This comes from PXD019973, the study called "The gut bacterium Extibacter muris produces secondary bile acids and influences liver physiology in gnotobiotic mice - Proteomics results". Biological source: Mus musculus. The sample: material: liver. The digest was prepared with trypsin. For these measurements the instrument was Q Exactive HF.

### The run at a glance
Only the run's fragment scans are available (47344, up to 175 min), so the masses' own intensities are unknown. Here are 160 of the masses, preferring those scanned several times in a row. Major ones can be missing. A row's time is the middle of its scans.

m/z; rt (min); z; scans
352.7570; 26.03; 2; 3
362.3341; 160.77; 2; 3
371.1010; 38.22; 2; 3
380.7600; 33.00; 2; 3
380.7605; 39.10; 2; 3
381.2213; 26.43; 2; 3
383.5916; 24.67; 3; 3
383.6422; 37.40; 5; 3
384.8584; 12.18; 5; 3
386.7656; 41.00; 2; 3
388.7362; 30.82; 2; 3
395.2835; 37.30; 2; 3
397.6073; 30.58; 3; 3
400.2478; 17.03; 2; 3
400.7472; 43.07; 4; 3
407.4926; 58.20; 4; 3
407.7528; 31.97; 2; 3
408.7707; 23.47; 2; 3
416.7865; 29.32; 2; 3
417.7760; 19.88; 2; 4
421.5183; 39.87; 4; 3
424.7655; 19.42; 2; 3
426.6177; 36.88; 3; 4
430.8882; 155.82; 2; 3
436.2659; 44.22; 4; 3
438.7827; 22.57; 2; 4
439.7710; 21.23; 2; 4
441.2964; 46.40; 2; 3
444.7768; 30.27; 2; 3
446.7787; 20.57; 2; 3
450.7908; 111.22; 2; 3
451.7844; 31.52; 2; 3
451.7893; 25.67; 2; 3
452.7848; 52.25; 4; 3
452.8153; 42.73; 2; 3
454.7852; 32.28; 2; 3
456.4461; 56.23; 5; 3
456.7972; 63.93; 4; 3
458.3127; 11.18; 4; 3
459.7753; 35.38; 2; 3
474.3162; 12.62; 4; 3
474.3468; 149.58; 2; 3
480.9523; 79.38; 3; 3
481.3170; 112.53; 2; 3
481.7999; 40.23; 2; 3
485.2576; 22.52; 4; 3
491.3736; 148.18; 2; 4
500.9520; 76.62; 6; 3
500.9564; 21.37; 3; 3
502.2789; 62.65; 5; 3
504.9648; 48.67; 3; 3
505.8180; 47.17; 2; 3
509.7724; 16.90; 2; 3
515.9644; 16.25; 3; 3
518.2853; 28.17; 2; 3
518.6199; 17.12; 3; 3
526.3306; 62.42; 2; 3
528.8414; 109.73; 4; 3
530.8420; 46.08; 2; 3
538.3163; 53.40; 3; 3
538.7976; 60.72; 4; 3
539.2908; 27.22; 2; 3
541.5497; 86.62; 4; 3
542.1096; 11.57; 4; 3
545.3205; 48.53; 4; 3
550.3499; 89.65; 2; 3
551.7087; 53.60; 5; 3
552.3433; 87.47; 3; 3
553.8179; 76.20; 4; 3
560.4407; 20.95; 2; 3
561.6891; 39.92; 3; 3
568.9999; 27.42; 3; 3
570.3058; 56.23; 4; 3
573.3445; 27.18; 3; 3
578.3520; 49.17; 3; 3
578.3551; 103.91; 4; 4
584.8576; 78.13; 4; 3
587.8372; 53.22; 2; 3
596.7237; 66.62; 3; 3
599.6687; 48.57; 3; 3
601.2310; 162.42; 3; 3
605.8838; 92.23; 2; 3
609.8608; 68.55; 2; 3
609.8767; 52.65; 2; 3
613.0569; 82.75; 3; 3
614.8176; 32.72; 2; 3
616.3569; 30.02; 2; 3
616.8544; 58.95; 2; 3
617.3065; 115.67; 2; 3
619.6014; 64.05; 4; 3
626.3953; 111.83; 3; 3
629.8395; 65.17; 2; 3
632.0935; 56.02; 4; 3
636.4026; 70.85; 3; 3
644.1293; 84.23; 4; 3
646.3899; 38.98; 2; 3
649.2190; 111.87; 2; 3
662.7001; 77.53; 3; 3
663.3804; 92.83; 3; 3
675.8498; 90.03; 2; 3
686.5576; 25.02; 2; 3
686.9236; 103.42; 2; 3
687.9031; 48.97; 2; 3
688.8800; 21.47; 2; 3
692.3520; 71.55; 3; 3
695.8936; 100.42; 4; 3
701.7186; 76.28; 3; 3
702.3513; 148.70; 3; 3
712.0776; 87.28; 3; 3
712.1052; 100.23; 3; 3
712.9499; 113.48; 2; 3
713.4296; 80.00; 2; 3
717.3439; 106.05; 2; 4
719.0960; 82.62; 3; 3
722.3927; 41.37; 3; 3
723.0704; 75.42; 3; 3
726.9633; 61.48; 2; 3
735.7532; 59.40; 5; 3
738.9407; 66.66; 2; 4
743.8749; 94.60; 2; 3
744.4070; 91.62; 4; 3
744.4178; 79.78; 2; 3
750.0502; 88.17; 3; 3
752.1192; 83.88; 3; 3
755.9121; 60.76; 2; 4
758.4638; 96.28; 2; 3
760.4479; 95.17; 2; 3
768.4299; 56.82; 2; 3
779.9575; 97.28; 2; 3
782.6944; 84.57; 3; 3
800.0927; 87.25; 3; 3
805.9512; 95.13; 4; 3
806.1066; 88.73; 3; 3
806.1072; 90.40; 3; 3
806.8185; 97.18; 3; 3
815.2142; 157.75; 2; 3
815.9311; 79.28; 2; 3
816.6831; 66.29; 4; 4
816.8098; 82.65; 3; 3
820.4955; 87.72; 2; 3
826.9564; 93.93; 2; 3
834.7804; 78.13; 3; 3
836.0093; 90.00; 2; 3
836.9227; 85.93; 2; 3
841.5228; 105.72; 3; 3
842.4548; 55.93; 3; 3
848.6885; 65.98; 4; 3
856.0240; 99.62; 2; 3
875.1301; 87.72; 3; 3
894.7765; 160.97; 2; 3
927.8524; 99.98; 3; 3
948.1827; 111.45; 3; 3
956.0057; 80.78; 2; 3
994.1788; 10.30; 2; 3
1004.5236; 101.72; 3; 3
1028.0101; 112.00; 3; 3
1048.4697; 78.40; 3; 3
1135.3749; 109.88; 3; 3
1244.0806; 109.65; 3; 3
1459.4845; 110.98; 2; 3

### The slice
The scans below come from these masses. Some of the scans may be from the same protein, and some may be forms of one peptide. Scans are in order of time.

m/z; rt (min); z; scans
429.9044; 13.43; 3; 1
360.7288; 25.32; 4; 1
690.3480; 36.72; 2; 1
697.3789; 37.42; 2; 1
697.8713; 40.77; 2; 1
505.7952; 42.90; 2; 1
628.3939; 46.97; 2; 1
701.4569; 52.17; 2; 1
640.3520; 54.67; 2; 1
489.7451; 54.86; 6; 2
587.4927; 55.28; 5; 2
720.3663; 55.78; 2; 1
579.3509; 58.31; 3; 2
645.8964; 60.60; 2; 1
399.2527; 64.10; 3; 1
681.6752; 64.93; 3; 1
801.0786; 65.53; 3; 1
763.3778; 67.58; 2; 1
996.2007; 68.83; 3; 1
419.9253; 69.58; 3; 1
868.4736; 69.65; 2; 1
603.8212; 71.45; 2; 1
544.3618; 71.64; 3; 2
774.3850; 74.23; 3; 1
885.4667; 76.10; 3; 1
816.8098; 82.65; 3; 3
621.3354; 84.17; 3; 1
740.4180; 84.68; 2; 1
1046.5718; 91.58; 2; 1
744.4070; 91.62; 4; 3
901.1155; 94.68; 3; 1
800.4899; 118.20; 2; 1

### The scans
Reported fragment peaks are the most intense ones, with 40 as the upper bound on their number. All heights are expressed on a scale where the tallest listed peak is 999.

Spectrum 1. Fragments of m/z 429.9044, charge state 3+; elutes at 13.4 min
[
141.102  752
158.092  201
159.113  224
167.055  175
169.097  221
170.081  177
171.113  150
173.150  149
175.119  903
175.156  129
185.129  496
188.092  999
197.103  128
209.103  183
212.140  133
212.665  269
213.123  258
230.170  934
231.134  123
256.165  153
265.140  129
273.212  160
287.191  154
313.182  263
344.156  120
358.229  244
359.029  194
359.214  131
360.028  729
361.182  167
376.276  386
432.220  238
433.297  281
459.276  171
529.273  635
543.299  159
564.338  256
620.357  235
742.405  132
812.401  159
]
Proposed sequence: (tmt)-GATSGRPAGER [very high, 99%]
Protein: Ubiquitin carboxyl-terminal hydrolase MINDY-1 (Mindy1, Q76LS9)
What each peak is: 175.119 (y1+); 361.182 (y3+); 432.220 (y4+); 529.273 (y5+); 265.140 (y5++); 287.191 (b1+); 358.229 (b2+); 459.276 (b3+); 158.092 (y1-NH3+); 344.156 (y3-NH3+); 812.401 (y8-NH3+); 230.170 (whole tag)

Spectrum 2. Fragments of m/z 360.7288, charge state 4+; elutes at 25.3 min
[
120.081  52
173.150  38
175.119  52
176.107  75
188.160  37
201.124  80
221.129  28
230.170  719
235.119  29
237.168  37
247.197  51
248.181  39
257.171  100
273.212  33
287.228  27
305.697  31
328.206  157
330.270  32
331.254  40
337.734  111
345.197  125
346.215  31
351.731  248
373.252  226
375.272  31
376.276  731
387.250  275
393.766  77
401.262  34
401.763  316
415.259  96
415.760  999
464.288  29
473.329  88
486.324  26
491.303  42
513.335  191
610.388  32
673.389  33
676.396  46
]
Proposed sequence: (tmt)-DK(tmt)AGPHK(tmt) [very high, 99%]
Protein: Cytochrome c oxidase subunit 5A, mitochondrial (Cox5a, P12787)
What each peak is: 376.276 (y1+); 513.335 (y2+); 257.171 (y2++); 610.388 (y3+); 305.697 (y3++); 345.197 (b1+); 351.731 (b2++); 387.250 (b3++); 415.760 (b4++); 464.288 (b5++); 235.119 (internal PH); 486.324 (internal K(tmt)AG); 230.170 (whole tag)

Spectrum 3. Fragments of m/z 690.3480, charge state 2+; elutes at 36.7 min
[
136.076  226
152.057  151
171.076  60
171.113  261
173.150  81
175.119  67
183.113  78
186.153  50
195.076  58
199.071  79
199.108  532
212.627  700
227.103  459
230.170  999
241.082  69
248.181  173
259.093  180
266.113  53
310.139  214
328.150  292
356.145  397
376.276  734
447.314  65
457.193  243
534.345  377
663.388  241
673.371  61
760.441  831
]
Proposed sequence: TPEEYPESAK(tmt) [very high, 99%]
Protein: N(G),N(G)-dimethylarginine dimethylaminohydrolase 1 (Ddah1, Q9CWS0)
What each peak is: 376.276 (y1+); 447.314 (y2+); 534.345 (y3+); 663.388 (y4+); 760.441 (y5+); 199.108 (b2+); 328.150 (b3+); 457.193 (b4+); 310.139 (b3-H2O+); 171.113 (a2+); 227.103 (internal PE); 241.082 (internal EE-H2O); 259.093 (internal EE); 356.145 (internal PEE); 136.076 (Y immonium); 230.170 (whole tag)

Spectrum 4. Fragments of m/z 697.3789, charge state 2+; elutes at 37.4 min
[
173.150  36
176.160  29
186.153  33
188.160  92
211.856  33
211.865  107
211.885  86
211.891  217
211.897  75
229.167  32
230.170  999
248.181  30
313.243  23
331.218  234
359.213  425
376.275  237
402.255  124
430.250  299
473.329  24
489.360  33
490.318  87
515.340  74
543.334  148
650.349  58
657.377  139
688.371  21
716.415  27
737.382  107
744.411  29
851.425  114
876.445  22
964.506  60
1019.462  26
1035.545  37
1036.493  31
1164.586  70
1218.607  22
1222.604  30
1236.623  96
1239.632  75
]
Proposed sequence: (tmt)-EALNSC(cam)NK(tmt) [very high, 99%]
Protein: Nucleolin (Ncl, P09405)
What each peak is: 376.275 (y1+); 490.318 (y2+); 650.349 (y3+); 737.382 (y4+); 851.425 (y5+); 964.506 (y6+); 1035.545 (y7+); 359.213 (b1+); 430.250 (b2+); 543.334 (b3+); 657.377 (b4+); 744.411 (b5+); 331.218 (a1+); 402.255 (a2+); 515.340 (a3+); 716.415 (a5+); 688.371 (prec-H2O++); 230.170 (whole tag)

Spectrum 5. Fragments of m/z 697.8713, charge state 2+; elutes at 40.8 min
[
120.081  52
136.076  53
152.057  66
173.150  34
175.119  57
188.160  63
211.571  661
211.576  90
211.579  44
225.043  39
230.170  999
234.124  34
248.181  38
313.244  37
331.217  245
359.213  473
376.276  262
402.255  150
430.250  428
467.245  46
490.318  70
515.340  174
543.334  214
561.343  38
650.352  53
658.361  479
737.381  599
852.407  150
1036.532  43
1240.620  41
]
Relative to scan 4, this peptide measures about 0.98 Da heavier. Shared peaks include that scan's b1+, b2+, b3+, y1+, y2+, y3+ and y4+. Moved by the same mass: scan 4's b4+ to 658.361, y5+ to 852.407, y7+ to 1036.532.
Proposed sequence: (tmt)-EALN(deam)SC(cam)NK(tmt) [very high, 99%]
Protein: Nucleolin (Ncl, P09405)
What each peak is: 376.276 (y1+); 490.318 (y2+); 650.352 (y3+); 737.381 (y4+); 852.407 (y5+); 1036.532 (y7+); 359.213 (b1+); 430.250 (b2+); 543.334 (b3+); 658.361 (b4+); 331.217 (a1+); 402.255 (a2+); 515.340 (a3+); 230.170 (whole tag)

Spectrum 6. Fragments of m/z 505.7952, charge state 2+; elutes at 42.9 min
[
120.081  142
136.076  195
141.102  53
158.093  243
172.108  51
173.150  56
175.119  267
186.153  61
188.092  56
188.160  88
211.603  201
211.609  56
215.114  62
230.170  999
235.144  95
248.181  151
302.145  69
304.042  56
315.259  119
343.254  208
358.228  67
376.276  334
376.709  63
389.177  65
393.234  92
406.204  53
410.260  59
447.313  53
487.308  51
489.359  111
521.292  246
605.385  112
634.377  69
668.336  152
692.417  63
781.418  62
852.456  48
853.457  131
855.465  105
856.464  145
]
Proposed sequence: (tmt)-LYVSSGR [high, 85%]
Protein: Hemopexin (Hpx, Q91X72)
What each peak is: 175.119 (y1+); 406.204 (y4+); 668.336 (y6+); 343.254 (b1+); 605.385 (b3+); 692.417 (b4+); 158.093 (y1-NH3+); 215.114 (y2-NH3+); 302.145 (y3-NH3+); 389.177 (y4-NH3+); 315.259 (a1+); 136.076 (Y immonium); 230.170 (whole tag)

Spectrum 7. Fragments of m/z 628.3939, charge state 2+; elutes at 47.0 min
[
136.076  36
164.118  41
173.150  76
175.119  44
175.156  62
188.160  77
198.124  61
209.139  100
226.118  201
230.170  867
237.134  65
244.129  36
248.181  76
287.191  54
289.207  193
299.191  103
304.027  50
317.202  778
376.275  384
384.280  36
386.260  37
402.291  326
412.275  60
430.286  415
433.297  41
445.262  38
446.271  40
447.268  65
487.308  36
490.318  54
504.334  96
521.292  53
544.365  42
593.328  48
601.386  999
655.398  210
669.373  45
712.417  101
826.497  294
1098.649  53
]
Proposed sequence: (tmt)-SLPQPQK(tmt) [very high, 99%]
Protein: Hemopexin (Hpx, Q91X72)
What each peak is: 376.275 (y1+); 504.334 (y2+); 601.386 (y3+); 826.497 (y5+); 317.202 (b1+); 430.286 (b2+); 655.398 (b4+); 487.308 (y2-NH3+); 712.417 (y4-NH3+); 412.275 (b2-H2O+); 289.207 (a1+); 402.291 (a2+); 198.124 (internal PQ-CO); 226.118 (internal PQ); 230.170 (whole tag)

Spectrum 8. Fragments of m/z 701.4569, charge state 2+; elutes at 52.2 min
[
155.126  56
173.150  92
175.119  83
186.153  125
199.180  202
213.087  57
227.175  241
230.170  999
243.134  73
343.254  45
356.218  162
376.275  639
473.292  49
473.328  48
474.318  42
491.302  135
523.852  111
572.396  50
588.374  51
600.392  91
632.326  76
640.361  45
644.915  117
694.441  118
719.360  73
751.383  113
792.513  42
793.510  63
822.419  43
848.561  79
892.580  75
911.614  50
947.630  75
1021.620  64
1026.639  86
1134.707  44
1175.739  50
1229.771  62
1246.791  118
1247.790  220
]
Proposed sequence: ILEVVK(tmt)DK(tmt) [very high, 99%]
Protein: Cytochrome c oxidase subunit 5A, mitochondrial (Cox5a, P12787)
What each peak is: 376.275 (y1+); 491.302 (y2+); 848.561 (y3+); 947.630 (y4+); 474.318 (y4++); 523.852 (y5++); 1175.739 (y6+); 588.374 (y6++); 644.915 (y7++); 227.175 (b2+); 356.218 (b3+); 911.614 (b6+); 1026.639 (b7+); 473.292 (y2-H2O+); 199.180 (a2+); 243.134 (internal LE); 230.170 (whole tag)

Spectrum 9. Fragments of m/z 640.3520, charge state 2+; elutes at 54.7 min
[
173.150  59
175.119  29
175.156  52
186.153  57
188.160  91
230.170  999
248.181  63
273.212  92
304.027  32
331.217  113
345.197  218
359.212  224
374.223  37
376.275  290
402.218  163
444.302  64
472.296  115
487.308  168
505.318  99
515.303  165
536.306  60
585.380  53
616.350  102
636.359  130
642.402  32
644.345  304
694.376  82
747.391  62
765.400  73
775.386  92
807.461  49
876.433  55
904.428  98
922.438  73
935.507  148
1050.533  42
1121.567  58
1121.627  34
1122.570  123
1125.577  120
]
Proposed sequence: (tmt)-DGLEMEK(tmt) [very high, 99%]
Protein: Translationally-controlled tumor protein (Tpt1, P63028)
What each peak is: 376.275 (y1+); 505.318 (y2+); 636.359 (y3+); 765.400 (y4+); 935.507 (y6+); 345.197 (b1+); 402.218 (b2+); 515.303 (b3+); 644.345 (b4+); 775.386 (b5+); 904.428 (b6+); 747.391 (y4-H2O+); 374.223 (a2+); 487.308 (a3+); 616.350 (a4+); 876.433 (a6+); 230.170 (whole tag)
Likely co-fragmented peptide: (tmt)-EILGTC(cam)K(tmt) (2+, m/z 639.88): 472.296 (b2+); 536.306 (y2+); 585.380 (b3+); 642.402 (b4+); 694.376 (y4+); 807.461 (y5+)

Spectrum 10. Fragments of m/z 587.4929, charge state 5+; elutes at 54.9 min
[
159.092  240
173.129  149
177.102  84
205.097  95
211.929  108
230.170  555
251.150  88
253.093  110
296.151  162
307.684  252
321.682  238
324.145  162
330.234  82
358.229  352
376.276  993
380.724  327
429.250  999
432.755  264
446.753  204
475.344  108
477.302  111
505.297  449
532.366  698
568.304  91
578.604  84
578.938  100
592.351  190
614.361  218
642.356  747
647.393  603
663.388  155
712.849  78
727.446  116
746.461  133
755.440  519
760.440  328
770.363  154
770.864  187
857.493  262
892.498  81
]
Proposed sequence: (tmt)-QFHLHWGSSDDHGSEHTVDGVK(tmt) [very high, 99%]
Protein: Carbonic anhydrase 3 (Ca3, P16015)
What each peak is: 376.276 (y1+); 475.344 (y2+); 532.366 (y3+); 647.393 (y4+); 746.461 (y5+); 358.229 (b1+); 505.297 (b2+); 642.356 (b3+); 321.682 (b3++); 755.440 (b4+); 892.498 (b5+); 446.753 (b5++); 568.304 (b7++); 712.849 (b10++); 770.363 (b11++); 578.604 (b13+++); 330.234 (a1+); 477.302 (a2+); 614.361 (a3+); 727.446 (a4+); 251.150 (internal HL); 253.093 (internal DH); 296.151 (internal HW-CO); 324.145 (internal HW); 159.092 (W immonium); 230.170 (whole tag); 578.938 (b13+++ isotope); 770.864 (b11++ isotope)

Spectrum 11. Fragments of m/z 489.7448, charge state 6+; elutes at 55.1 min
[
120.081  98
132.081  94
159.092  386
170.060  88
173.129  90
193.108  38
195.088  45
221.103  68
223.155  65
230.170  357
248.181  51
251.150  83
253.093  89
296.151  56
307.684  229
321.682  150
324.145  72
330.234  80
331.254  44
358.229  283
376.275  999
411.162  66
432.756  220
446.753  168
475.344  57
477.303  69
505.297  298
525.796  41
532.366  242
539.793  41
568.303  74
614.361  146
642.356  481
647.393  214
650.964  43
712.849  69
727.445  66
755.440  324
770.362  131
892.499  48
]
The same neutral mass as scan 10, in a different charge state and at about the same time. Recurring here: that scan's b5++, b7++, b10++, b11++, y1+, y2+, y3+ and y4+.
Proposed sequence: (tmt)-QFHLHWGSSDDHGSEHTVDGVK(tmt) [very high, 99%]
Protein: Carbonic anhydrase 3 (Ca3, P16015)
What each peak is: 376.275 (y1+); 475.344 (y2+); 532.366 (y3+); 647.393 (y4+); 358.229 (b1+); 505.297 (b2+); 642.356 (b3+); 321.682 (b3++); 755.440 (b4+); 892.499 (b5+); 446.753 (b5++); 539.793 (b6++); 568.303 (b7++); 712.849 (b10++); 770.362 (b11++); 330.234 (a1+); 477.303 (a2+); 614.361 (a3+); 727.445 (a4+); 195.088 (internal HG); 223.155 (internal HL-CO); 251.150 (internal HL); 253.093 (internal DH); 296.151 (internal HW-CO); 324.145 (internal HW); 411.162 (internal HGSE); 120.081 (F immonium); 159.092 (W immonium); 230.170 (whole tag)

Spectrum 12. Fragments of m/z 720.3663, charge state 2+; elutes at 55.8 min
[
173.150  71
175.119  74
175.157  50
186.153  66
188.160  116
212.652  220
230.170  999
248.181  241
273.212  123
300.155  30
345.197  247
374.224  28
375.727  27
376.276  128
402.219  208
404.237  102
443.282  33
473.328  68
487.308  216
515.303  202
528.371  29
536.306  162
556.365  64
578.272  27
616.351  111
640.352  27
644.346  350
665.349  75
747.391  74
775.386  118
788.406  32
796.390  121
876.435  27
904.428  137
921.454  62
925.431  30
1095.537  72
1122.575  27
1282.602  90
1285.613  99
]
Relative to scan 9, this peptide measures about 160.03 Da heavier. Shared peaks include scan 9's b1+, b2+, b3+, b4+, b5+ and b6+. Moved by the same mass: that scan's y1+ to 536.306 (y2+ here), y2+ to 665.349 (y3+ here), y3+ to 796.390 (y4+ here), y4+ to 925.431 (y5+ here), y6+ to 1095.537 (y7+ here).
Proposed sequence: (tmt)-DGLEMEK(tmt)C(cam) [very high, 99%]
Protein: Translationally-controlled tumor protein (Tpt1, P63028)
What each peak is: 536.306 (y2+); 665.349 (y3+); 796.390 (y4+); 925.431 (y5+); 1095.537 (y7+); 345.197 (b1+); 402.219 (b2+); 515.303 (b3+); 644.346 (b4+); 775.386 (b5+); 904.428 (b6+); 374.224 (a2+); 487.308 (a3+); 616.351 (a4+); 747.391 (a5+); 876.435 (a6+); 300.155 (internal GLE); 230.170 (whole tag)

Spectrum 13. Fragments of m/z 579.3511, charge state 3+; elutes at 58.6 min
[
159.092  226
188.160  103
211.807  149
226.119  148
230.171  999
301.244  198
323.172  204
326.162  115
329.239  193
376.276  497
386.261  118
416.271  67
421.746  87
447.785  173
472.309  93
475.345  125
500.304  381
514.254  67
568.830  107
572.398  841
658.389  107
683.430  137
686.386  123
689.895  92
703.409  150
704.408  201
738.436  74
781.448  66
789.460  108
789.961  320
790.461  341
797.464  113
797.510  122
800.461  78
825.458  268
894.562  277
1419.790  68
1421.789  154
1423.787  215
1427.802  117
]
Proposed sequence: (tmt)-VGNWRPPQPVK(tmt) [very high, 99%]
Protein: Carbonic anhydrase 3 (Ca3, P16015)
What each peak is: 376.276 (y1+); 475.345 (y2+); 572.398 (y3+); 797.510 (y5+); 894.562 (y6+); 447.785 (y6++); 704.408 (y10++); 329.239 (b1+); 386.261 (b2+); 500.304 (b3+); 686.386 (b4+); 421.746 (b5++); 683.430 (y4-NH3+); 825.458 (b5-NH3+); 301.244 (a1+); 472.309 (a3+); 658.389 (a4+); 226.119 (internal PQ); 323.172 (internal PPQ); 514.254 (internal GNWR); 159.092 (W immonium); 230.171 (whole tag)

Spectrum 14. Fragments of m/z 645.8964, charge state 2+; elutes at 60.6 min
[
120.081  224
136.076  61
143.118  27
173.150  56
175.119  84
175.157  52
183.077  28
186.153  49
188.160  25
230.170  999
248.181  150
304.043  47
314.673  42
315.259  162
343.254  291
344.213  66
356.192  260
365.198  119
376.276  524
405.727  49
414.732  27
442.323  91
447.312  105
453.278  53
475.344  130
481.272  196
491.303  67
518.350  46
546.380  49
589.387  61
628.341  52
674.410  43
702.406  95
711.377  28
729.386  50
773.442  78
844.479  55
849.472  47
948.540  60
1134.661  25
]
Proposed sequence: (tmt)-IVMEAAAK(tmt) [very high, 99%]
Protein: Aldehyde dehydrogenase family 3 member A2 (Aldh3a2, P47740)
What each peak is: 376.276 (y1+); 447.312 (y2+); 518.350 (y3+); 589.387 (y4+); 849.472 (y6+); 948.540 (y7+); 343.254 (b1+); 442.323 (b2+); 702.406 (b4+); 773.442 (b5+); 844.479 (b6+); 315.259 (a1+); 674.410 (a4+); 230.170 (whole tag)

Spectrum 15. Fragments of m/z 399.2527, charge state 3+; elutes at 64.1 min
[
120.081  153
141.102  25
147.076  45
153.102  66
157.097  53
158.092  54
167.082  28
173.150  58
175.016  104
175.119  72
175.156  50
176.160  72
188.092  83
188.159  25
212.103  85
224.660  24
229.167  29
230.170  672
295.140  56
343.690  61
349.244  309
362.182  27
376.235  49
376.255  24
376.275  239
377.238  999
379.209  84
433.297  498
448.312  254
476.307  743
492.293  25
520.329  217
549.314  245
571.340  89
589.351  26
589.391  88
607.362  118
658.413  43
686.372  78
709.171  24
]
Proposed sequence: (tmt)-FVLSSGK(tmt) [very high, 99%]
Protein: Calreticulin (Calr, P14211)
What each peak is: 376.275 (y1+); 433.297 (y2+); 520.329 (y3+); 607.362 (y4+); 377.238 (b1+); 476.307 (b2+); 589.391 (b3+); 589.351 (y4-H2O+); 658.413 (b4-H2O+); 349.244 (a1+); 448.312 (a2+); 120.081 (F immonium); 230.170 (whole tag)

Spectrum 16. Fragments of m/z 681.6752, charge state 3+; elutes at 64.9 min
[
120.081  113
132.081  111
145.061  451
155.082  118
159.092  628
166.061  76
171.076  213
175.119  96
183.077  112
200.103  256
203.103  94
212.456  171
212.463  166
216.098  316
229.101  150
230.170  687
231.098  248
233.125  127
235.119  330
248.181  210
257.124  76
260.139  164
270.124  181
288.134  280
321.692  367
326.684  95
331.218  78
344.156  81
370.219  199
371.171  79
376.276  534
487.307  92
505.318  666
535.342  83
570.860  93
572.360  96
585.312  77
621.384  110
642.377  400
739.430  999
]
Proposed sequence: SGAQATWTEVSWPHEK(tmt) [high, 90%]
Protein: Hemopexin (Hpx, Q91X72)
What each peak is: 376.276 (y1+); 505.318 (y2+); 642.377 (y3+); 321.692 (y3++); 739.430 (y4+); 370.219 (y4++); 145.061 (b2+); 216.098 (b3+); 344.156 (b4+); 487.307 (y2-H2O+); 200.103 (internal AQ); 203.103 (internal TE-CO); 231.098 (internal TE); 235.119 (internal PH); 257.124 (internal GAQ); 260.139 (internal TW-CO); 270.124 (internal TW-H2O); 288.134 (internal TW); 371.171 (internal SWP); 159.092 (W immonium); 230.170 (whole tag)

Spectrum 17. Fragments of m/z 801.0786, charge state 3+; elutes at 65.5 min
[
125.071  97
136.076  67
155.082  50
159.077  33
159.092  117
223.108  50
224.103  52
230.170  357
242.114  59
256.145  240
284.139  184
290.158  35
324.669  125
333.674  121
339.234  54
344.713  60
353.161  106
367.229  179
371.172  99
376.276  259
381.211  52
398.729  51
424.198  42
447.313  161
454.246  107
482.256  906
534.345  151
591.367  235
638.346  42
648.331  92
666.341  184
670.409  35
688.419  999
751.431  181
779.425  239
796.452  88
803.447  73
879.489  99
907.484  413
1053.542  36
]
Proposed sequence: (tmt)-HDPSLQPWSASYDPGSAK(tmt) [very high, 99%]
Protein: Carbonic anhydrase 3 (Ca3, P16015)
What each peak is: 376.276 (y1+); 447.313 (y2+); 534.345 (y3+); 591.367 (y4+); 688.419 (y5+); 344.713 (y5++); 803.447 (y6+); 1053.542 (y8+); 367.229 (b1+); 482.256 (b2+); 290.158 (b3++); 666.341 (b4+); 333.674 (b4++); 779.425 (b5+); 907.484 (b6+); 454.246 (b6++); 670.409 (y5-H2O+); 648.331 (b4-H2O+); 324.669 (b4-H2O++); 381.211 (b5-H2O++); 339.234 (a1+); 638.346 (a4+); 751.431 (a5+); 879.489 (a6+); 155.082 (internal PG); 159.077 (internal SA); 224.103 (internal PGS-H2O); 242.114 (internal PGS); 256.145 (internal PW-CO); 284.139 (internal PW); 353.161 (internal PWS-H2O); 371.172 (internal PWS); 136.076 (Y immonium); 159.092 (W immonium); 230.170 (whole tag)

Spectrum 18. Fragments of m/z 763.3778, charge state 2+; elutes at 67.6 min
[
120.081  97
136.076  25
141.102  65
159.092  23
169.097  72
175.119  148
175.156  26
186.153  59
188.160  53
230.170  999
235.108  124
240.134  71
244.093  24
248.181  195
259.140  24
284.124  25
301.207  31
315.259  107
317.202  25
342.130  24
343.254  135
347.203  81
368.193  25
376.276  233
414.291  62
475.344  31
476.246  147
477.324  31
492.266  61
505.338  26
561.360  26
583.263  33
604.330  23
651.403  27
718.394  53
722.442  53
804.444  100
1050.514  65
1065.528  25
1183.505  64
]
Proposed sequence: (tmt)-IAFGGEMDEATR [very high, 99%]
Protein: Aldehyde dehydrogenase family 3 member A2 (Aldh3a2, P47740)
What each peak is: 175.119 (y1+); 347.203 (y3+); 476.246 (y4+); 1183.505 (y11+); 343.254 (b1+); 414.291 (b2+); 561.360 (b3+); 804.444 (b6+); 1050.514 (b8+); 259.140 (y2-NH3+); 315.259 (a1+); 244.093 (internal GGE); 120.081 (F immonium); 230.170 (whole tag)

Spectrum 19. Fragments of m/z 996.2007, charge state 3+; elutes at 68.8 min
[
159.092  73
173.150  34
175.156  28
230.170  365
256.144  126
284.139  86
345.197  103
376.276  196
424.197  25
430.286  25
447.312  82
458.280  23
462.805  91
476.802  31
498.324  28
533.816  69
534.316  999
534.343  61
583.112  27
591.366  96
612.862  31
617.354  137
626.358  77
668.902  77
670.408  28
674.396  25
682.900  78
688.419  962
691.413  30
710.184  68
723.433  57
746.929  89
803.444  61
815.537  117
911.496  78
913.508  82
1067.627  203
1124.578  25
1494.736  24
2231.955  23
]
Against scan 17, this peptide measures about 585.37 Da heavier. Recurring here: scan 17's y1+, y2+, y3+, y4+, y5+ and y6+. Shifted by that mass, divided by the ion's charge: that scan's b2+ to 1067.627 (b5+ here), b4++ to 626.358 (b7++ here), b6++ to 746.929 (b9++ here).
Proposed sequence: (tmt)-DIK(tmt)HDPSLQPWSASYDPGSAK(tmt) [very high, 99%]
Protein: Carbonic anhydrase 3 (Ca3, P16015)
What each peak is: 376.276 (y1+); 447.312 (y2+); 534.343 (y3+); 591.366 (y4+); 688.419 (y5+); 803.444 (y6+); 1124.578 (y9+); 1494.736 (y12+); 345.197 (b1+); 458.280 (b2+); 815.537 (b3+); 476.802 (b4++); 1067.627 (b5+); 534.316 (b5++); 626.358 (b7++); 682.900 (b8++); 746.929 (b9++); 670.408 (y5-H2O+); 617.354 (b7-H2O++); 430.286 (a2+); 256.144 (internal PW-CO); 284.139 (internal PW); 723.433 (internal IK(tmt)HD); 159.092 (W immonium); 230.170 (whole tag)

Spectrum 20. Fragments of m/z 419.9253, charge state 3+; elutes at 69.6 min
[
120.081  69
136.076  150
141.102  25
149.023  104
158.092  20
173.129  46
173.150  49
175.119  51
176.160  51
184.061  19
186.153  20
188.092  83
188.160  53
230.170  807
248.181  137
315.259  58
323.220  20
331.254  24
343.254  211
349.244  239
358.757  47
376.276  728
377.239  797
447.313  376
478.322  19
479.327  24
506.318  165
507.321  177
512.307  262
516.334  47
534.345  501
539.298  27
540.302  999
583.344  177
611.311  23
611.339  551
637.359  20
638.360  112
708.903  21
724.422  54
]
Proposed sequence: (tmt)-FYALSAK(tmt) [very high, 98%]
Protein: Calreticulin (Calr, P14211)
What each peak is: 376.276 (y1+); 447.313 (y2+); 534.345 (y3+); 377.239 (b1+); 540.302 (b2+); 611.339 (b3+); 724.422 (b4+); 516.334 (y3-H2O+); 349.244 (a1+); 512.307 (a2+); 583.344 (a3+); 120.081 (F immonium); 136.076 (Y immonium); 230.170 (whole tag)

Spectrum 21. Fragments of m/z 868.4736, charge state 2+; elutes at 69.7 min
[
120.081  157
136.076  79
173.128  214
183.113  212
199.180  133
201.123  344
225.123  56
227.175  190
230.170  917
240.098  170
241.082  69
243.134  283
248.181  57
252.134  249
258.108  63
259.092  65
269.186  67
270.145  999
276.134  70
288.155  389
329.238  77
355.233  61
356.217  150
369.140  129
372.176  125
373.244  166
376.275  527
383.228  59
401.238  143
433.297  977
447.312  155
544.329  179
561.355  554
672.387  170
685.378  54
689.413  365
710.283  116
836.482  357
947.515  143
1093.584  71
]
Proposed sequence: ISSLLEEQFQQGK(tmt) [very high, 99%]
Protein: Small ribosomal subunit protein eS8 (Rps8, P62242)
What each peak is: 376.275 (y1+); 433.297 (y2+); 561.355 (y3+); 689.413 (y4+); 836.482 (y5+); 1093.584 (y7+); 201.123 (b2+); 288.155 (b3+); 401.238 (b4+); 544.329 (y3-NH3+); 672.387 (y4-NH3+); 947.515 (y6-NH3+); 183.113 (b2-H2O+); 270.145 (b3-H2O+); 383.228 (b4-H2O+); 173.128 (a2+); 373.244 (a4+); 199.180 (internal LL-CO); 225.123 (internal LE-H2O); 227.175 (internal LL); 240.098 (internal EQ-H2O); 241.082 (internal EE-H2O); 243.134 (internal LE); 258.108 (internal EQ); 259.092 (internal EE); 276.134 (internal QF); 356.217 (internal LLE); 372.176 (internal LEE); 120.081 (F immonium); 230.170 (whole tag)

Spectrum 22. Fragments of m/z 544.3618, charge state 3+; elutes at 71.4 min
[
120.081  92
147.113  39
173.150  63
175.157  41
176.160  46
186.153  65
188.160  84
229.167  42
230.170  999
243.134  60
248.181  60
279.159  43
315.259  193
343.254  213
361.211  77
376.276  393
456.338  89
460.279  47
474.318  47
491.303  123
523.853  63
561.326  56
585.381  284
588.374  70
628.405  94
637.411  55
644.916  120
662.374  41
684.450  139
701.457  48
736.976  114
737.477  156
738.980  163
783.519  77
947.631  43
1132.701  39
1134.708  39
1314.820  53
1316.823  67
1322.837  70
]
Against scan 8, this peptide measures about 229.16 Da heavier. Recurring here: that scan's y1+, y2+, y4+, y4++, y5++, y6++ and y7++. Shifted by that mass: that scan's b2+ to 456.338, b3+ to 585.381.
Proposed sequence: (tmt)-ILEVVK(tmt)DK(tmt) [very high, 99%]
Protein: Cytochrome c oxidase subunit 5A, mitochondrial (Cox5a, P12787)
What each peak is: 376.276 (y1+); 491.303 (y2+); 947.631 (y4+); 474.318 (y4++); 523.853 (y5++); 588.374 (y6++); 644.916 (y7++); 343.254 (b1+); 456.338 (b2+); 585.381 (b3+); 684.450 (b4+); 783.519 (b5+); 628.405 (b7++); 315.259 (a1+); 243.134 (internal LE); 230.170 (whole tag)

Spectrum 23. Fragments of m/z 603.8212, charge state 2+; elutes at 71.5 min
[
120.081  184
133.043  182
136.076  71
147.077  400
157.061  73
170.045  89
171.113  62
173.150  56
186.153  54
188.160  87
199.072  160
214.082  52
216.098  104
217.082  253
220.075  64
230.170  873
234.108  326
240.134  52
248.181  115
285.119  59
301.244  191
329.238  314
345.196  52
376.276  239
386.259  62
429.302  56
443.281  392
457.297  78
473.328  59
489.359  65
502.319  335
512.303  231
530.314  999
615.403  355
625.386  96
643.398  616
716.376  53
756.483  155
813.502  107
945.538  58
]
Proposed sequence: (tmt)-VNSILGC(cam)SQ [very high, 99%]
Protein: Hemopexin (Hpx, Q91X72)
What each peak is: 147.077 (y1+); 234.108 (y2+); 329.238 (b1+); 443.281 (b2+); 530.314 (b3+); 643.398 (b4+); 756.483 (b5+); 813.502 (b6+); 216.098 (y2-H2O+); 217.082 (y2-NH3+); 512.303 (b3-H2O+); 625.386 (b4-H2O+); 301.244 (a1+); 502.319 (a3+); 615.403 (a4+); 171.113 (internal LG); 133.043 (C(cam) immonium); 230.170 (whole tag)

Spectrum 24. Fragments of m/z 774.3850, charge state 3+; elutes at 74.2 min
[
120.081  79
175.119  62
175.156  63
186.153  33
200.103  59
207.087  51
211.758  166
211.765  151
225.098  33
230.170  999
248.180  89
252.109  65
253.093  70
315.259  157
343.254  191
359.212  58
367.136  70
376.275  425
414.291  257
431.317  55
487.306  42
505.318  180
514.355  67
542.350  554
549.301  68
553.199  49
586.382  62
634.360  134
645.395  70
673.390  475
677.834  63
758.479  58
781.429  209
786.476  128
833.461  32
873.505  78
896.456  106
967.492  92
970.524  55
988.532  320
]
Proposed sequence: (tmt)-LAQMISDHNDADFEEK(tmt) [very high, 99%]
Protein: Ubiquitin-associated protein 2-like (Ubap2l, Q80X50)
What each peak is: 376.275 (y1+); 505.318 (y2+); 634.360 (y3+); 781.429 (y4+); 896.456 (y5+); 967.492 (y6+); 343.254 (b1+); 414.291 (b2+); 542.350 (b3+); 673.390 (b4+); 786.476 (b5+); 873.505 (b6+); 988.532 (b7+); 677.834 (b10++); 487.306 (y2-H2O+); 970.524 (b7-H2O+); 315.259 (a1+); 514.355 (a3+); 645.395 (a4+); 758.479 (a5+); 200.103 (internal AQ); 225.098 (internal DH-CO); 252.109 (internal HN); 253.093 (internal DH); 367.136 (internal DHN); 120.081 (F immonium); 230.170 (whole tag)

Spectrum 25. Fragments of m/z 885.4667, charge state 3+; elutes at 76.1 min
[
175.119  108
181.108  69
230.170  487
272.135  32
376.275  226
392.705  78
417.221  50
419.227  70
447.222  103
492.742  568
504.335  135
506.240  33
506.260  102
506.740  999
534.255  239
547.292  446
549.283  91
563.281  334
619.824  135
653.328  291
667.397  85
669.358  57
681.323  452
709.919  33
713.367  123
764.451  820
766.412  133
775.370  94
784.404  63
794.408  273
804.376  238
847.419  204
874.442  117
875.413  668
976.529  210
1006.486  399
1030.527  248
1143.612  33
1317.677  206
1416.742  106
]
Proposed sequence: (tmt)-STEPC(cam)AHLLVSSIGVVGTAEQNR [very high, 99%]
Protein: D-dopachrome decarboxylase (Ddt, O35215)
What each peak is: 175.119 (y1+); 417.221 (y3+); 775.370 (y7+); 874.442 (y8+); 1030.527 (y10+); 1143.612 (y11+); 1317.677 (y13+); 1416.742 (y14+); 547.292 (b3+); 804.376 (b5+); 875.413 (b6+); 506.740 (b7++); 563.281 (b8++); 619.824 (b9++); 669.358 (b10++); 272.135 (y2-NH3+); 847.419 (a6+); 230.170 (whole tag)

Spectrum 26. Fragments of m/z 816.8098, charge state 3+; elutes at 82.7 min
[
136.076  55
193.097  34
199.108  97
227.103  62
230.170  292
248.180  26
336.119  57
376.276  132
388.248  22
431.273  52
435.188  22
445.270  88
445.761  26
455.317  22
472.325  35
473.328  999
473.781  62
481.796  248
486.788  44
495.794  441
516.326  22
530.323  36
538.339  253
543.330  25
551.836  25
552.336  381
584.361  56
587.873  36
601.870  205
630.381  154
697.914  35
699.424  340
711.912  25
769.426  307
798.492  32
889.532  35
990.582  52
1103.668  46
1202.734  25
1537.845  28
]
Proposed sequence: (tmt)-K(tmt)GMNTLVGYDLVPEPK(tmt) [very high, 99%]
Protein: Cytochrome c oxidase subunit 5A, mitochondrial (Cox5a, P12787)
What each peak is: 376.276 (y1+); 473.328 (y2+); 699.424 (y4+); 798.492 (y5+); 388.248 (b3++); 889.532 (b4+); 445.270 (b4++); 990.582 (b5+); 495.794 (b5++); 1103.668 (b6+); 552.336 (b6++); 1202.734 (b7+); 601.870 (b7++); 630.381 (b8++); 711.912 (b9++); 1537.845 (b10+); 769.426 (b10++); 455.317 (y2-H2O+); 584.361 (y3-H2O+); 486.788 (b5-H2O++); 543.330 (b6-H2O++); 199.108 (internal PE-CO); 227.103 (internal PE); 336.119 (internal GYD); 435.188 (internal VGYD); 136.076 (Y immonium); 230.170 (whole tag)

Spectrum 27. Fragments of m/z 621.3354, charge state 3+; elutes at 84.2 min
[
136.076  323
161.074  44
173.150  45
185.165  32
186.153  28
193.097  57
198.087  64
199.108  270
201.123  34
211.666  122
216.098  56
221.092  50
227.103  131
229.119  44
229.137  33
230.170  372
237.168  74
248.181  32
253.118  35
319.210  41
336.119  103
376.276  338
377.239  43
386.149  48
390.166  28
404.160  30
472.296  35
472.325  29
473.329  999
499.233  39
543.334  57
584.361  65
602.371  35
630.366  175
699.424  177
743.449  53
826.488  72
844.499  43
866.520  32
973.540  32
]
Against scan 26, this peptide measures about 586.42 Da lighter. Recurring here: scan 26's y1+, y2+ and y4+. Shifted by that mass: scan 26's b5+ to 404.160 (b4+ here).
Proposed sequence: GMNTLVGYDLVPEPK(tmt) [high, 90%]
Protein: Cytochrome c oxidase subunit 5A, mitochondrial (Cox5a, P12787)
What each peak is: 376.276 (y1+); 473.329 (y2+); 237.168 (y2++); 602.371 (y3+); 699.424 (y4+); 404.160 (b4+); 584.361 (y3-H2O+); 386.149 (b4-H2O+); 499.233 (b5-H2O+); 161.074 (a2+); 193.097 (internal GY-CO); 198.087 (internal NT-H2O); 199.108 (internal PE-CO); 201.123 (internal DL-CO); 216.098 (internal NT); 221.092 (internal GY); 227.103 (internal PE); 229.119 (internal DL); 336.119 (internal GYD); 136.076 (Y immonium); 230.170 (whole tag)

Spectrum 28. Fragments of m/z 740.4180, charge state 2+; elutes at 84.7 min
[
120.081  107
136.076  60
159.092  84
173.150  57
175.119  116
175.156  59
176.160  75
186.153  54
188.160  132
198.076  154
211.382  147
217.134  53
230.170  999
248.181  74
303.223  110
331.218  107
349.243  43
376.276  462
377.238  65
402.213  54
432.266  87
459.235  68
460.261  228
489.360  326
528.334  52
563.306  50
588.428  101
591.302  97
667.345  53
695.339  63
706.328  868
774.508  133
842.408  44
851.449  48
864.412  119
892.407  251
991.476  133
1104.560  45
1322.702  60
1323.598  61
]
Proposed sequence: (tmt)-TEMDWVLK(tmt) [very high, 99%]
Protein: Heterogeneous nuclear ribonucleoprotein F (Hnrnpf, Q9Z2X1)
What each peak is: 376.276 (y1+); 489.360 (y2+); 588.428 (y3+); 774.508 (y4+); 331.218 (b1+); 460.261 (b2+); 591.302 (b3+); 706.328 (b4+); 892.407 (b5+); 991.476 (b6+); 1104.560 (b7+); 303.223 (a1+); 432.266 (a2+); 563.306 (a3+); 864.412 (a5+); 159.092 (W immonium); 230.170 (whole tag)

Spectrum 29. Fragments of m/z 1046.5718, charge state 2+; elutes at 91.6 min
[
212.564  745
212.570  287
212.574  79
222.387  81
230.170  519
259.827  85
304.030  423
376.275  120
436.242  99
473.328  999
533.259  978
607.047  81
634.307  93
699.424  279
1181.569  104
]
Relative to scan 27, the neutral mass is about 230.14 Da heavier. The peaks in common include scan 27's y1+, y2+ and y4+. Shifted by that mass: scan 27's b4+ to 634.307.
Proposed sequence: (tmt)-GMN(deam)TLVGYDLVPEPK(tmt) [high, 90%]
Protein: Cytochrome c oxidase subunit 5A, mitochondrial (Cox5a, P12787)
What each peak is: 376.275 (y1+); 473.328 (y2+); 699.424 (y4+); 533.259 (b3+); 634.307 (b4+); 1181.569 (b9+); 230.170 (whole tag)

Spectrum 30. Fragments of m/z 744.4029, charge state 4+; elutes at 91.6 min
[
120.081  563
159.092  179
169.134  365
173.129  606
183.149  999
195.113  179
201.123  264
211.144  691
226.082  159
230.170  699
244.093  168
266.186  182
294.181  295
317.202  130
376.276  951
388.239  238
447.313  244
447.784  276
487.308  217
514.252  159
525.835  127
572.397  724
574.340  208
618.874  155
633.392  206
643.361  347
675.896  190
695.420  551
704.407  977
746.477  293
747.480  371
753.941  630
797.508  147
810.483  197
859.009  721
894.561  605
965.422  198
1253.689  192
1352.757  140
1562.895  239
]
Against scan 13, this peptide measures about 1238.55 Da heavier. Recurring here: that scan's y1+, y3+, y5+, y6+, y6++ and y10++.
Proposed sequence: SLFSSAENEPPVPLVGNWRPPQPVK(tmt) [very high, 99%]
Protein: Carbonic anhydrase 3 (Ca3, P16015)
What each peak is: 376.276 (y1+); 572.397 (y3+); 797.508 (y5+); 894.561 (y6+); 447.784 (y6++); 525.835 (y7++); 618.874 (y8++); 675.896 (y9++); 704.407 (y10++); 753.941 (y11++); 810.483 (y12++); 859.009 (y13++); 201.123 (b2+); 965.422 (b9+); 173.129 (a2+); 183.149 (internal PL-CO); 195.113 (internal PP); 211.144 (internal PL); 226.082 (internal EN-H2O); 244.093 (internal EN); 294.181 (internal PPV); 514.252 (internal GNWR); 120.081 (F immonium); 159.092 (W immonium); 230.170 (whole tag)

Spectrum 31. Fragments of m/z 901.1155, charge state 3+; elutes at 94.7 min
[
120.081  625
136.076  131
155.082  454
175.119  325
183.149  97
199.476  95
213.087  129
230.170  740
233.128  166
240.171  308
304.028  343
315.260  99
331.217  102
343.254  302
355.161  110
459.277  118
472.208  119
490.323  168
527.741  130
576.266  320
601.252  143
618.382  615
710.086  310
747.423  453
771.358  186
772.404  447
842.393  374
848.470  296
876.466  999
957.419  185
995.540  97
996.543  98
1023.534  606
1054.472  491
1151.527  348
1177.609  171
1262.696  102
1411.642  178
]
Proposed sequence: (tmt)-LFQEEFPGIPYPPDAAVEC(cam)HR [very high, 99%]
Protein: Hemopexin (Hpx, Q91X72)
What each peak is: 175.119 (y1+); 472.208 (y3+); 601.252 (y4+); 771.358 (y6+); 842.393 (y7+); 957.419 (y8+); 1054.472 (y9+); 527.741 (y9++); 1151.527 (y10+); 576.266 (y10++); 1411.642 (y12+); 343.254 (b1+); 490.323 (b2+); 618.382 (b3+); 747.423 (b4+); 876.466 (b5+); 1023.534 (b6+); 1177.609 (b8+); 315.260 (a1+); 848.470 (a5+); 995.540 (a6+); 155.082 (internal PG); 213.087 (internal PD); 355.161 (internal PDAA); 120.081 (F immonium); 136.076 (Y immonium); 230.170 (whole tag); 996.543 (a6+ isotope)

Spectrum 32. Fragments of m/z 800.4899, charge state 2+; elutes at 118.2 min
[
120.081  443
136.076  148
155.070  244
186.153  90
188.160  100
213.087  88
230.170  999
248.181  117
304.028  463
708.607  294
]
Proposed sequence: no peptide assigned

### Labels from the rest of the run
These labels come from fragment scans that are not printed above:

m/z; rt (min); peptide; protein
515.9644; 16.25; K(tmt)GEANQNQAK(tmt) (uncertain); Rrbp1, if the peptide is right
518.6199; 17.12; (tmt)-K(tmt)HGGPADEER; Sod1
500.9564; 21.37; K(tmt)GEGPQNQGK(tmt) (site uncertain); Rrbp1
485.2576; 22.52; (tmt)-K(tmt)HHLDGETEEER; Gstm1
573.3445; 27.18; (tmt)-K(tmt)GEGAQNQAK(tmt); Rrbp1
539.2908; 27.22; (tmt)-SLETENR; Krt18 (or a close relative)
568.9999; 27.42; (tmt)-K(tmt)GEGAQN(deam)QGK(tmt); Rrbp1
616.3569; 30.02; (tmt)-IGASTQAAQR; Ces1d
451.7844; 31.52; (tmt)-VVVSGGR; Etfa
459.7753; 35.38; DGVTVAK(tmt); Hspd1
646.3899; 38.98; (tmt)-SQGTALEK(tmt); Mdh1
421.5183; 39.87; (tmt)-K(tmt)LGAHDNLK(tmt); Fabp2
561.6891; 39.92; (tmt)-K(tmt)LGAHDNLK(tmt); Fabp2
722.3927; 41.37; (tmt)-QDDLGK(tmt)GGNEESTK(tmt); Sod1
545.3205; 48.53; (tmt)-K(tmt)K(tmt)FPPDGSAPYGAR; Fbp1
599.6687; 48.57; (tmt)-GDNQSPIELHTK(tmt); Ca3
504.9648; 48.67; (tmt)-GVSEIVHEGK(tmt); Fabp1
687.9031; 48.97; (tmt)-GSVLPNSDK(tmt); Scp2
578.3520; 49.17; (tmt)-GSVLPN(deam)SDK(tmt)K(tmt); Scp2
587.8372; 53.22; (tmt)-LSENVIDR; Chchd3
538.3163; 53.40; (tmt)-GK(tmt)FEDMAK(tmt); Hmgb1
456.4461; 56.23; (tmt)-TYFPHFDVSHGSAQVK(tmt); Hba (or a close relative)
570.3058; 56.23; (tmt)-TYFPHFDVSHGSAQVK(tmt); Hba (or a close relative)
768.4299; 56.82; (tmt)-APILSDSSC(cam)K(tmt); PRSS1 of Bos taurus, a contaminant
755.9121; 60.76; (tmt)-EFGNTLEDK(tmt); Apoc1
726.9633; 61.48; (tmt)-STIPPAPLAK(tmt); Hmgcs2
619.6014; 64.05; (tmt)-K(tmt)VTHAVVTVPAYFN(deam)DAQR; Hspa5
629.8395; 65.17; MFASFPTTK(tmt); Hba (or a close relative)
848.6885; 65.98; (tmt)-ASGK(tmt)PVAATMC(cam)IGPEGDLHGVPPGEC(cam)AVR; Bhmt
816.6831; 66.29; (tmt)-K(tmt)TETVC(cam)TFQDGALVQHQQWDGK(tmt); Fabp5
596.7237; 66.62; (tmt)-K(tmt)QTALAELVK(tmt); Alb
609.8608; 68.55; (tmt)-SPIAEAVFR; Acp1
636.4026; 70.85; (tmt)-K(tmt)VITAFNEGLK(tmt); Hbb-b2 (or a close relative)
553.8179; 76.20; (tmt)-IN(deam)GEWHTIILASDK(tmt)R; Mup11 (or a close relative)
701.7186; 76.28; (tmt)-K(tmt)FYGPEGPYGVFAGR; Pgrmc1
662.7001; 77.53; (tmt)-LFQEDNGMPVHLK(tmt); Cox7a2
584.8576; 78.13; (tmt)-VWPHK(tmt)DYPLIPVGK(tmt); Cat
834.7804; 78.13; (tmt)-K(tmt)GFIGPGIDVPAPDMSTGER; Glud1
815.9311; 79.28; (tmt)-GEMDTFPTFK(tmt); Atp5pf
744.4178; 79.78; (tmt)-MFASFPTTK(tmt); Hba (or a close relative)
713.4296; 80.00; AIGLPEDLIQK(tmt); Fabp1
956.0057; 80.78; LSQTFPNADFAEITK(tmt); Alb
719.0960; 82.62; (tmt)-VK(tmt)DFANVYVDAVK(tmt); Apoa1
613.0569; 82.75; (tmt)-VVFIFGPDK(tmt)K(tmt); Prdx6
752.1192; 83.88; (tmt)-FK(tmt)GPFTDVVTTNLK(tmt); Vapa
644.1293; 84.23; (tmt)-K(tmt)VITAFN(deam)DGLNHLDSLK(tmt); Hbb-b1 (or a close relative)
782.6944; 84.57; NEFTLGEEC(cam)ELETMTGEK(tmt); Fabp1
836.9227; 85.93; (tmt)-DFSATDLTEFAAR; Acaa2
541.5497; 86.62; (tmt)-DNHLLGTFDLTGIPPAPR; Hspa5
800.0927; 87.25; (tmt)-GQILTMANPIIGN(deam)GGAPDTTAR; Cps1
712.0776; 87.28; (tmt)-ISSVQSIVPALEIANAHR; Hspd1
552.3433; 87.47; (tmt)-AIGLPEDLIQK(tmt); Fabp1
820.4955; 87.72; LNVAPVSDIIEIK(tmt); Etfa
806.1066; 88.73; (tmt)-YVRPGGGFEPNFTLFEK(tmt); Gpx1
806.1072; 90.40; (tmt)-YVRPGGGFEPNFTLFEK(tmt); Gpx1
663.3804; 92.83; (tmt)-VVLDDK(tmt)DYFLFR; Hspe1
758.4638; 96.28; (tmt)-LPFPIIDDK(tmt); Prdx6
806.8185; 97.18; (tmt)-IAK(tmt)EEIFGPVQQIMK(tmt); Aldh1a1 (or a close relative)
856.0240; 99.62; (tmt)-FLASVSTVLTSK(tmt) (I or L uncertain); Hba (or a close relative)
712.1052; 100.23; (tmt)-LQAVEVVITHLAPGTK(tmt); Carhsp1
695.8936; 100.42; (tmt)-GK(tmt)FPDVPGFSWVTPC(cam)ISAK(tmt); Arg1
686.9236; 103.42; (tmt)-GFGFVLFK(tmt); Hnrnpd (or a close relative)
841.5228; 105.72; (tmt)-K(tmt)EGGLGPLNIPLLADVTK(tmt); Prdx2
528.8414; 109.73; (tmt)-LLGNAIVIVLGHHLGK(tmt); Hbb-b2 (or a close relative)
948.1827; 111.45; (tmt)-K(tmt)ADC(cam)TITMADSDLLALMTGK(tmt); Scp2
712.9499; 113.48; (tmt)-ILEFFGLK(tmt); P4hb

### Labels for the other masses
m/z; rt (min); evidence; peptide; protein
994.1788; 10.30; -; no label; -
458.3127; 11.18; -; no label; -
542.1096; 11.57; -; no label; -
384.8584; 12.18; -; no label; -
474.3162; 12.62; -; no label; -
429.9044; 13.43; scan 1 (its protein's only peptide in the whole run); (tmt)-GATSGRPAGER; Mindy1 (rests on one peptide)
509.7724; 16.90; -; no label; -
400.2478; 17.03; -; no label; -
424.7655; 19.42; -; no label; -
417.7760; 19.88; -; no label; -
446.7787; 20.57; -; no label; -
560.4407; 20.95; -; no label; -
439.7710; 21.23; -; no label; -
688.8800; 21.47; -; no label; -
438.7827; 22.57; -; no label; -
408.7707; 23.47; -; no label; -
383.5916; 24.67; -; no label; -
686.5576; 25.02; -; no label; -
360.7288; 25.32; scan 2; (tmt)-DK(tmt)AGPHK(tmt); Cox5a
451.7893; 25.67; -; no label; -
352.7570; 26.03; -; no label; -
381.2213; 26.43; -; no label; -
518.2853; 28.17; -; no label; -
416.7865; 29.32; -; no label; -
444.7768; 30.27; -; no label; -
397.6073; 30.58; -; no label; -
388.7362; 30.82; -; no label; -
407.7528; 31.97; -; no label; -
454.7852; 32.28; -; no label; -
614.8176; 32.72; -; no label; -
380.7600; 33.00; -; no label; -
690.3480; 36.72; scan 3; TPEEYPESAK(tmt); Ddah1
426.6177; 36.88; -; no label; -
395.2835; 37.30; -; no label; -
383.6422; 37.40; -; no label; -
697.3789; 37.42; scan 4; (tmt)-EALNSC(cam)NK(tmt); Ncl
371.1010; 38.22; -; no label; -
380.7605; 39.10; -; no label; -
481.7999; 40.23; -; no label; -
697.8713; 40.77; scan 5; (tmt)-EALN(deam)SC(cam)NK(tmt); Ncl
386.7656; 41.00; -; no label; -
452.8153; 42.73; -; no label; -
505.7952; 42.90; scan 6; (tmt)-LYVSSGR; Hpx
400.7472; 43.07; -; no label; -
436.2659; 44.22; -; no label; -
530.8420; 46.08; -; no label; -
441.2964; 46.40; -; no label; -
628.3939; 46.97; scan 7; (tmt)-SLPQPQK(tmt); Hpx
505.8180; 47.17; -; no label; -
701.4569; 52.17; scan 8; ILEVVK(tmt)DK(tmt); Cox5a
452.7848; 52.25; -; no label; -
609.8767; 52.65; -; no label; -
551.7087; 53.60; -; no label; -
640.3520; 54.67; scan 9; (tmt)-DGLEMEK(tmt); Tpt1
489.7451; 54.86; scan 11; (tmt)-QFHLHWGSSDDHGSEHTVDGVK(tmt); Ca3
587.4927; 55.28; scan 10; (tmt)-QFHLHWGSSDDHGSEHTVDGVK(tmt); Ca3
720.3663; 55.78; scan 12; (tmt)-DGLEMEK(tmt)C(cam); Tpt1
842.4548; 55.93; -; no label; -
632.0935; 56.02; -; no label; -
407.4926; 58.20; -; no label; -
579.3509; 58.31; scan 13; (tmt)-VGNWRPPQPVK(tmt); Ca3
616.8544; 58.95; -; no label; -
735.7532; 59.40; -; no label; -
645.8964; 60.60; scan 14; (tmt)-IVMEAAAK(tmt); Aldh3a2
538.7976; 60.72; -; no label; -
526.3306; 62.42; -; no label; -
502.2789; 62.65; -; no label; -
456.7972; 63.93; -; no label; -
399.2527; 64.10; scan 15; (tmt)-FVLSSGK(tmt); Calr
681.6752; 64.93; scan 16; SGAQATWTEVSWPHEK(tmt); Hpx
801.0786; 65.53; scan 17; (tmt)-HDPSLQPWSASYDPGSAK(tmt); Ca3
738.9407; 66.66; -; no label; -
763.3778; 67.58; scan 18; (tmt)-IAFGGEMDEATR; Aldh3a2
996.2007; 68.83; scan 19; (tmt)-DIK(tmt)HDPSLQPWSASYDPGSAK(tmt); Ca3
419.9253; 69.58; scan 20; (tmt)-FYALSAK(tmt); Calr
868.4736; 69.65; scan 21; ISSLLEEQFQQGK(tmt); Rps8
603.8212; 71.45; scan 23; (tmt)-VNSILGC(cam)SQ; Hpx
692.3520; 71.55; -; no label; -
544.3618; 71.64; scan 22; (tmt)-ILEVVK(tmt)DK(tmt); Cox5a
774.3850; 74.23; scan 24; (tmt)-LAQMISDHNDADFEEK(tmt); Ubap2l
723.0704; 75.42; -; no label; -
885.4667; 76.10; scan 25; (tmt)-STEPC(cam)AHLLVSSIGVVGTAEQNR; Ddt
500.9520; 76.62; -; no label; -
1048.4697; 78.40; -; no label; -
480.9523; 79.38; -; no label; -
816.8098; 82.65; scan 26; (tmt)-K(tmt)GMNTLVGYDLVPEPK(tmt); Cox5a
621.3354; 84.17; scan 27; GMNTLVGYDLVPEPK(tmt); Cox5a
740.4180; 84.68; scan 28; (tmt)-TEMDWVLK(tmt); Hnrnpf
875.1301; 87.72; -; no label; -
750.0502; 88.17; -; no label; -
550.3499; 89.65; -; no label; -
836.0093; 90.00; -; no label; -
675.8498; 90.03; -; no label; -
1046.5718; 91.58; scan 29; (tmt)-GMN(deam)TLVGYDLVPEPK(tmt); Cox5a
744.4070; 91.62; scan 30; SLFSSAENEPPVPLVGNWRPPQPVK(tmt); Ca3
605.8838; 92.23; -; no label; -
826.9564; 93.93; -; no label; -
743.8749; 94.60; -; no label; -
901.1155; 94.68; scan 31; (tmt)-LFQEEFPGIPYPPDAAVEC(cam)HR; Hpx
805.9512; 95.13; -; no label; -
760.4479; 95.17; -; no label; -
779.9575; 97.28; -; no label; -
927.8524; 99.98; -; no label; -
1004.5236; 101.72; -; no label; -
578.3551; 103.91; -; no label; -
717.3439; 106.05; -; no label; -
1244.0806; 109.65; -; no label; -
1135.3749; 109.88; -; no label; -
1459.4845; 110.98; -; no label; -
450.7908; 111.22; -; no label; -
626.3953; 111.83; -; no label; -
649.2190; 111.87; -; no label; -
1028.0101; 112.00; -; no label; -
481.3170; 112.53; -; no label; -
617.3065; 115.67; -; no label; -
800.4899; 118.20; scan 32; no label; -
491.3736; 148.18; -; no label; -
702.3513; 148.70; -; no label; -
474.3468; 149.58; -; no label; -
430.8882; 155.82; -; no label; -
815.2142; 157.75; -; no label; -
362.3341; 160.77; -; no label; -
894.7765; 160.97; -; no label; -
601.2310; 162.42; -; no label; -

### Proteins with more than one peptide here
- Scans 2, 8, 22, 26, 27 and 29: 4 peptides of Cytochrome c oxidase subunit 5A, mitochondrial (Cox5a, P12787). These scans cover residues 68-83 and 104-116 of its 146 residues.
- Scans 6, 7, 16, 23 and 31: 5 peptides of Hemopexin (Hpx, Q91X72). These scans cover residues 130-150, 370-376, 385-400 and 445-460 of its 460 residues.
- Scans 9 and 12: 2 peptides of Translationally-controlled tumor protein (Tpt1, P63028). These scans cover residues 165-172 of its 172 residues.
- Scans 10, 11, 13, 17, 19 and 30: 5 peptides of Carbonic anhydrase 3 (Ca3, P16015). These scans cover residues 37-57, 92-113 and 227-251 of its 260 residues.
- Scans 14 and 18: 2 peptides of Aldehyde dehydrogenase family 3 member A2 (Aldh3a2, P47740). These scans cover residues 192-199 and 300-311 of its 484 residues.
- Scans 15 and 20: 2 peptides of Calreticulin (Calr, P14211). These scans cover residues 49-55 and 74-80 of its 416 residues.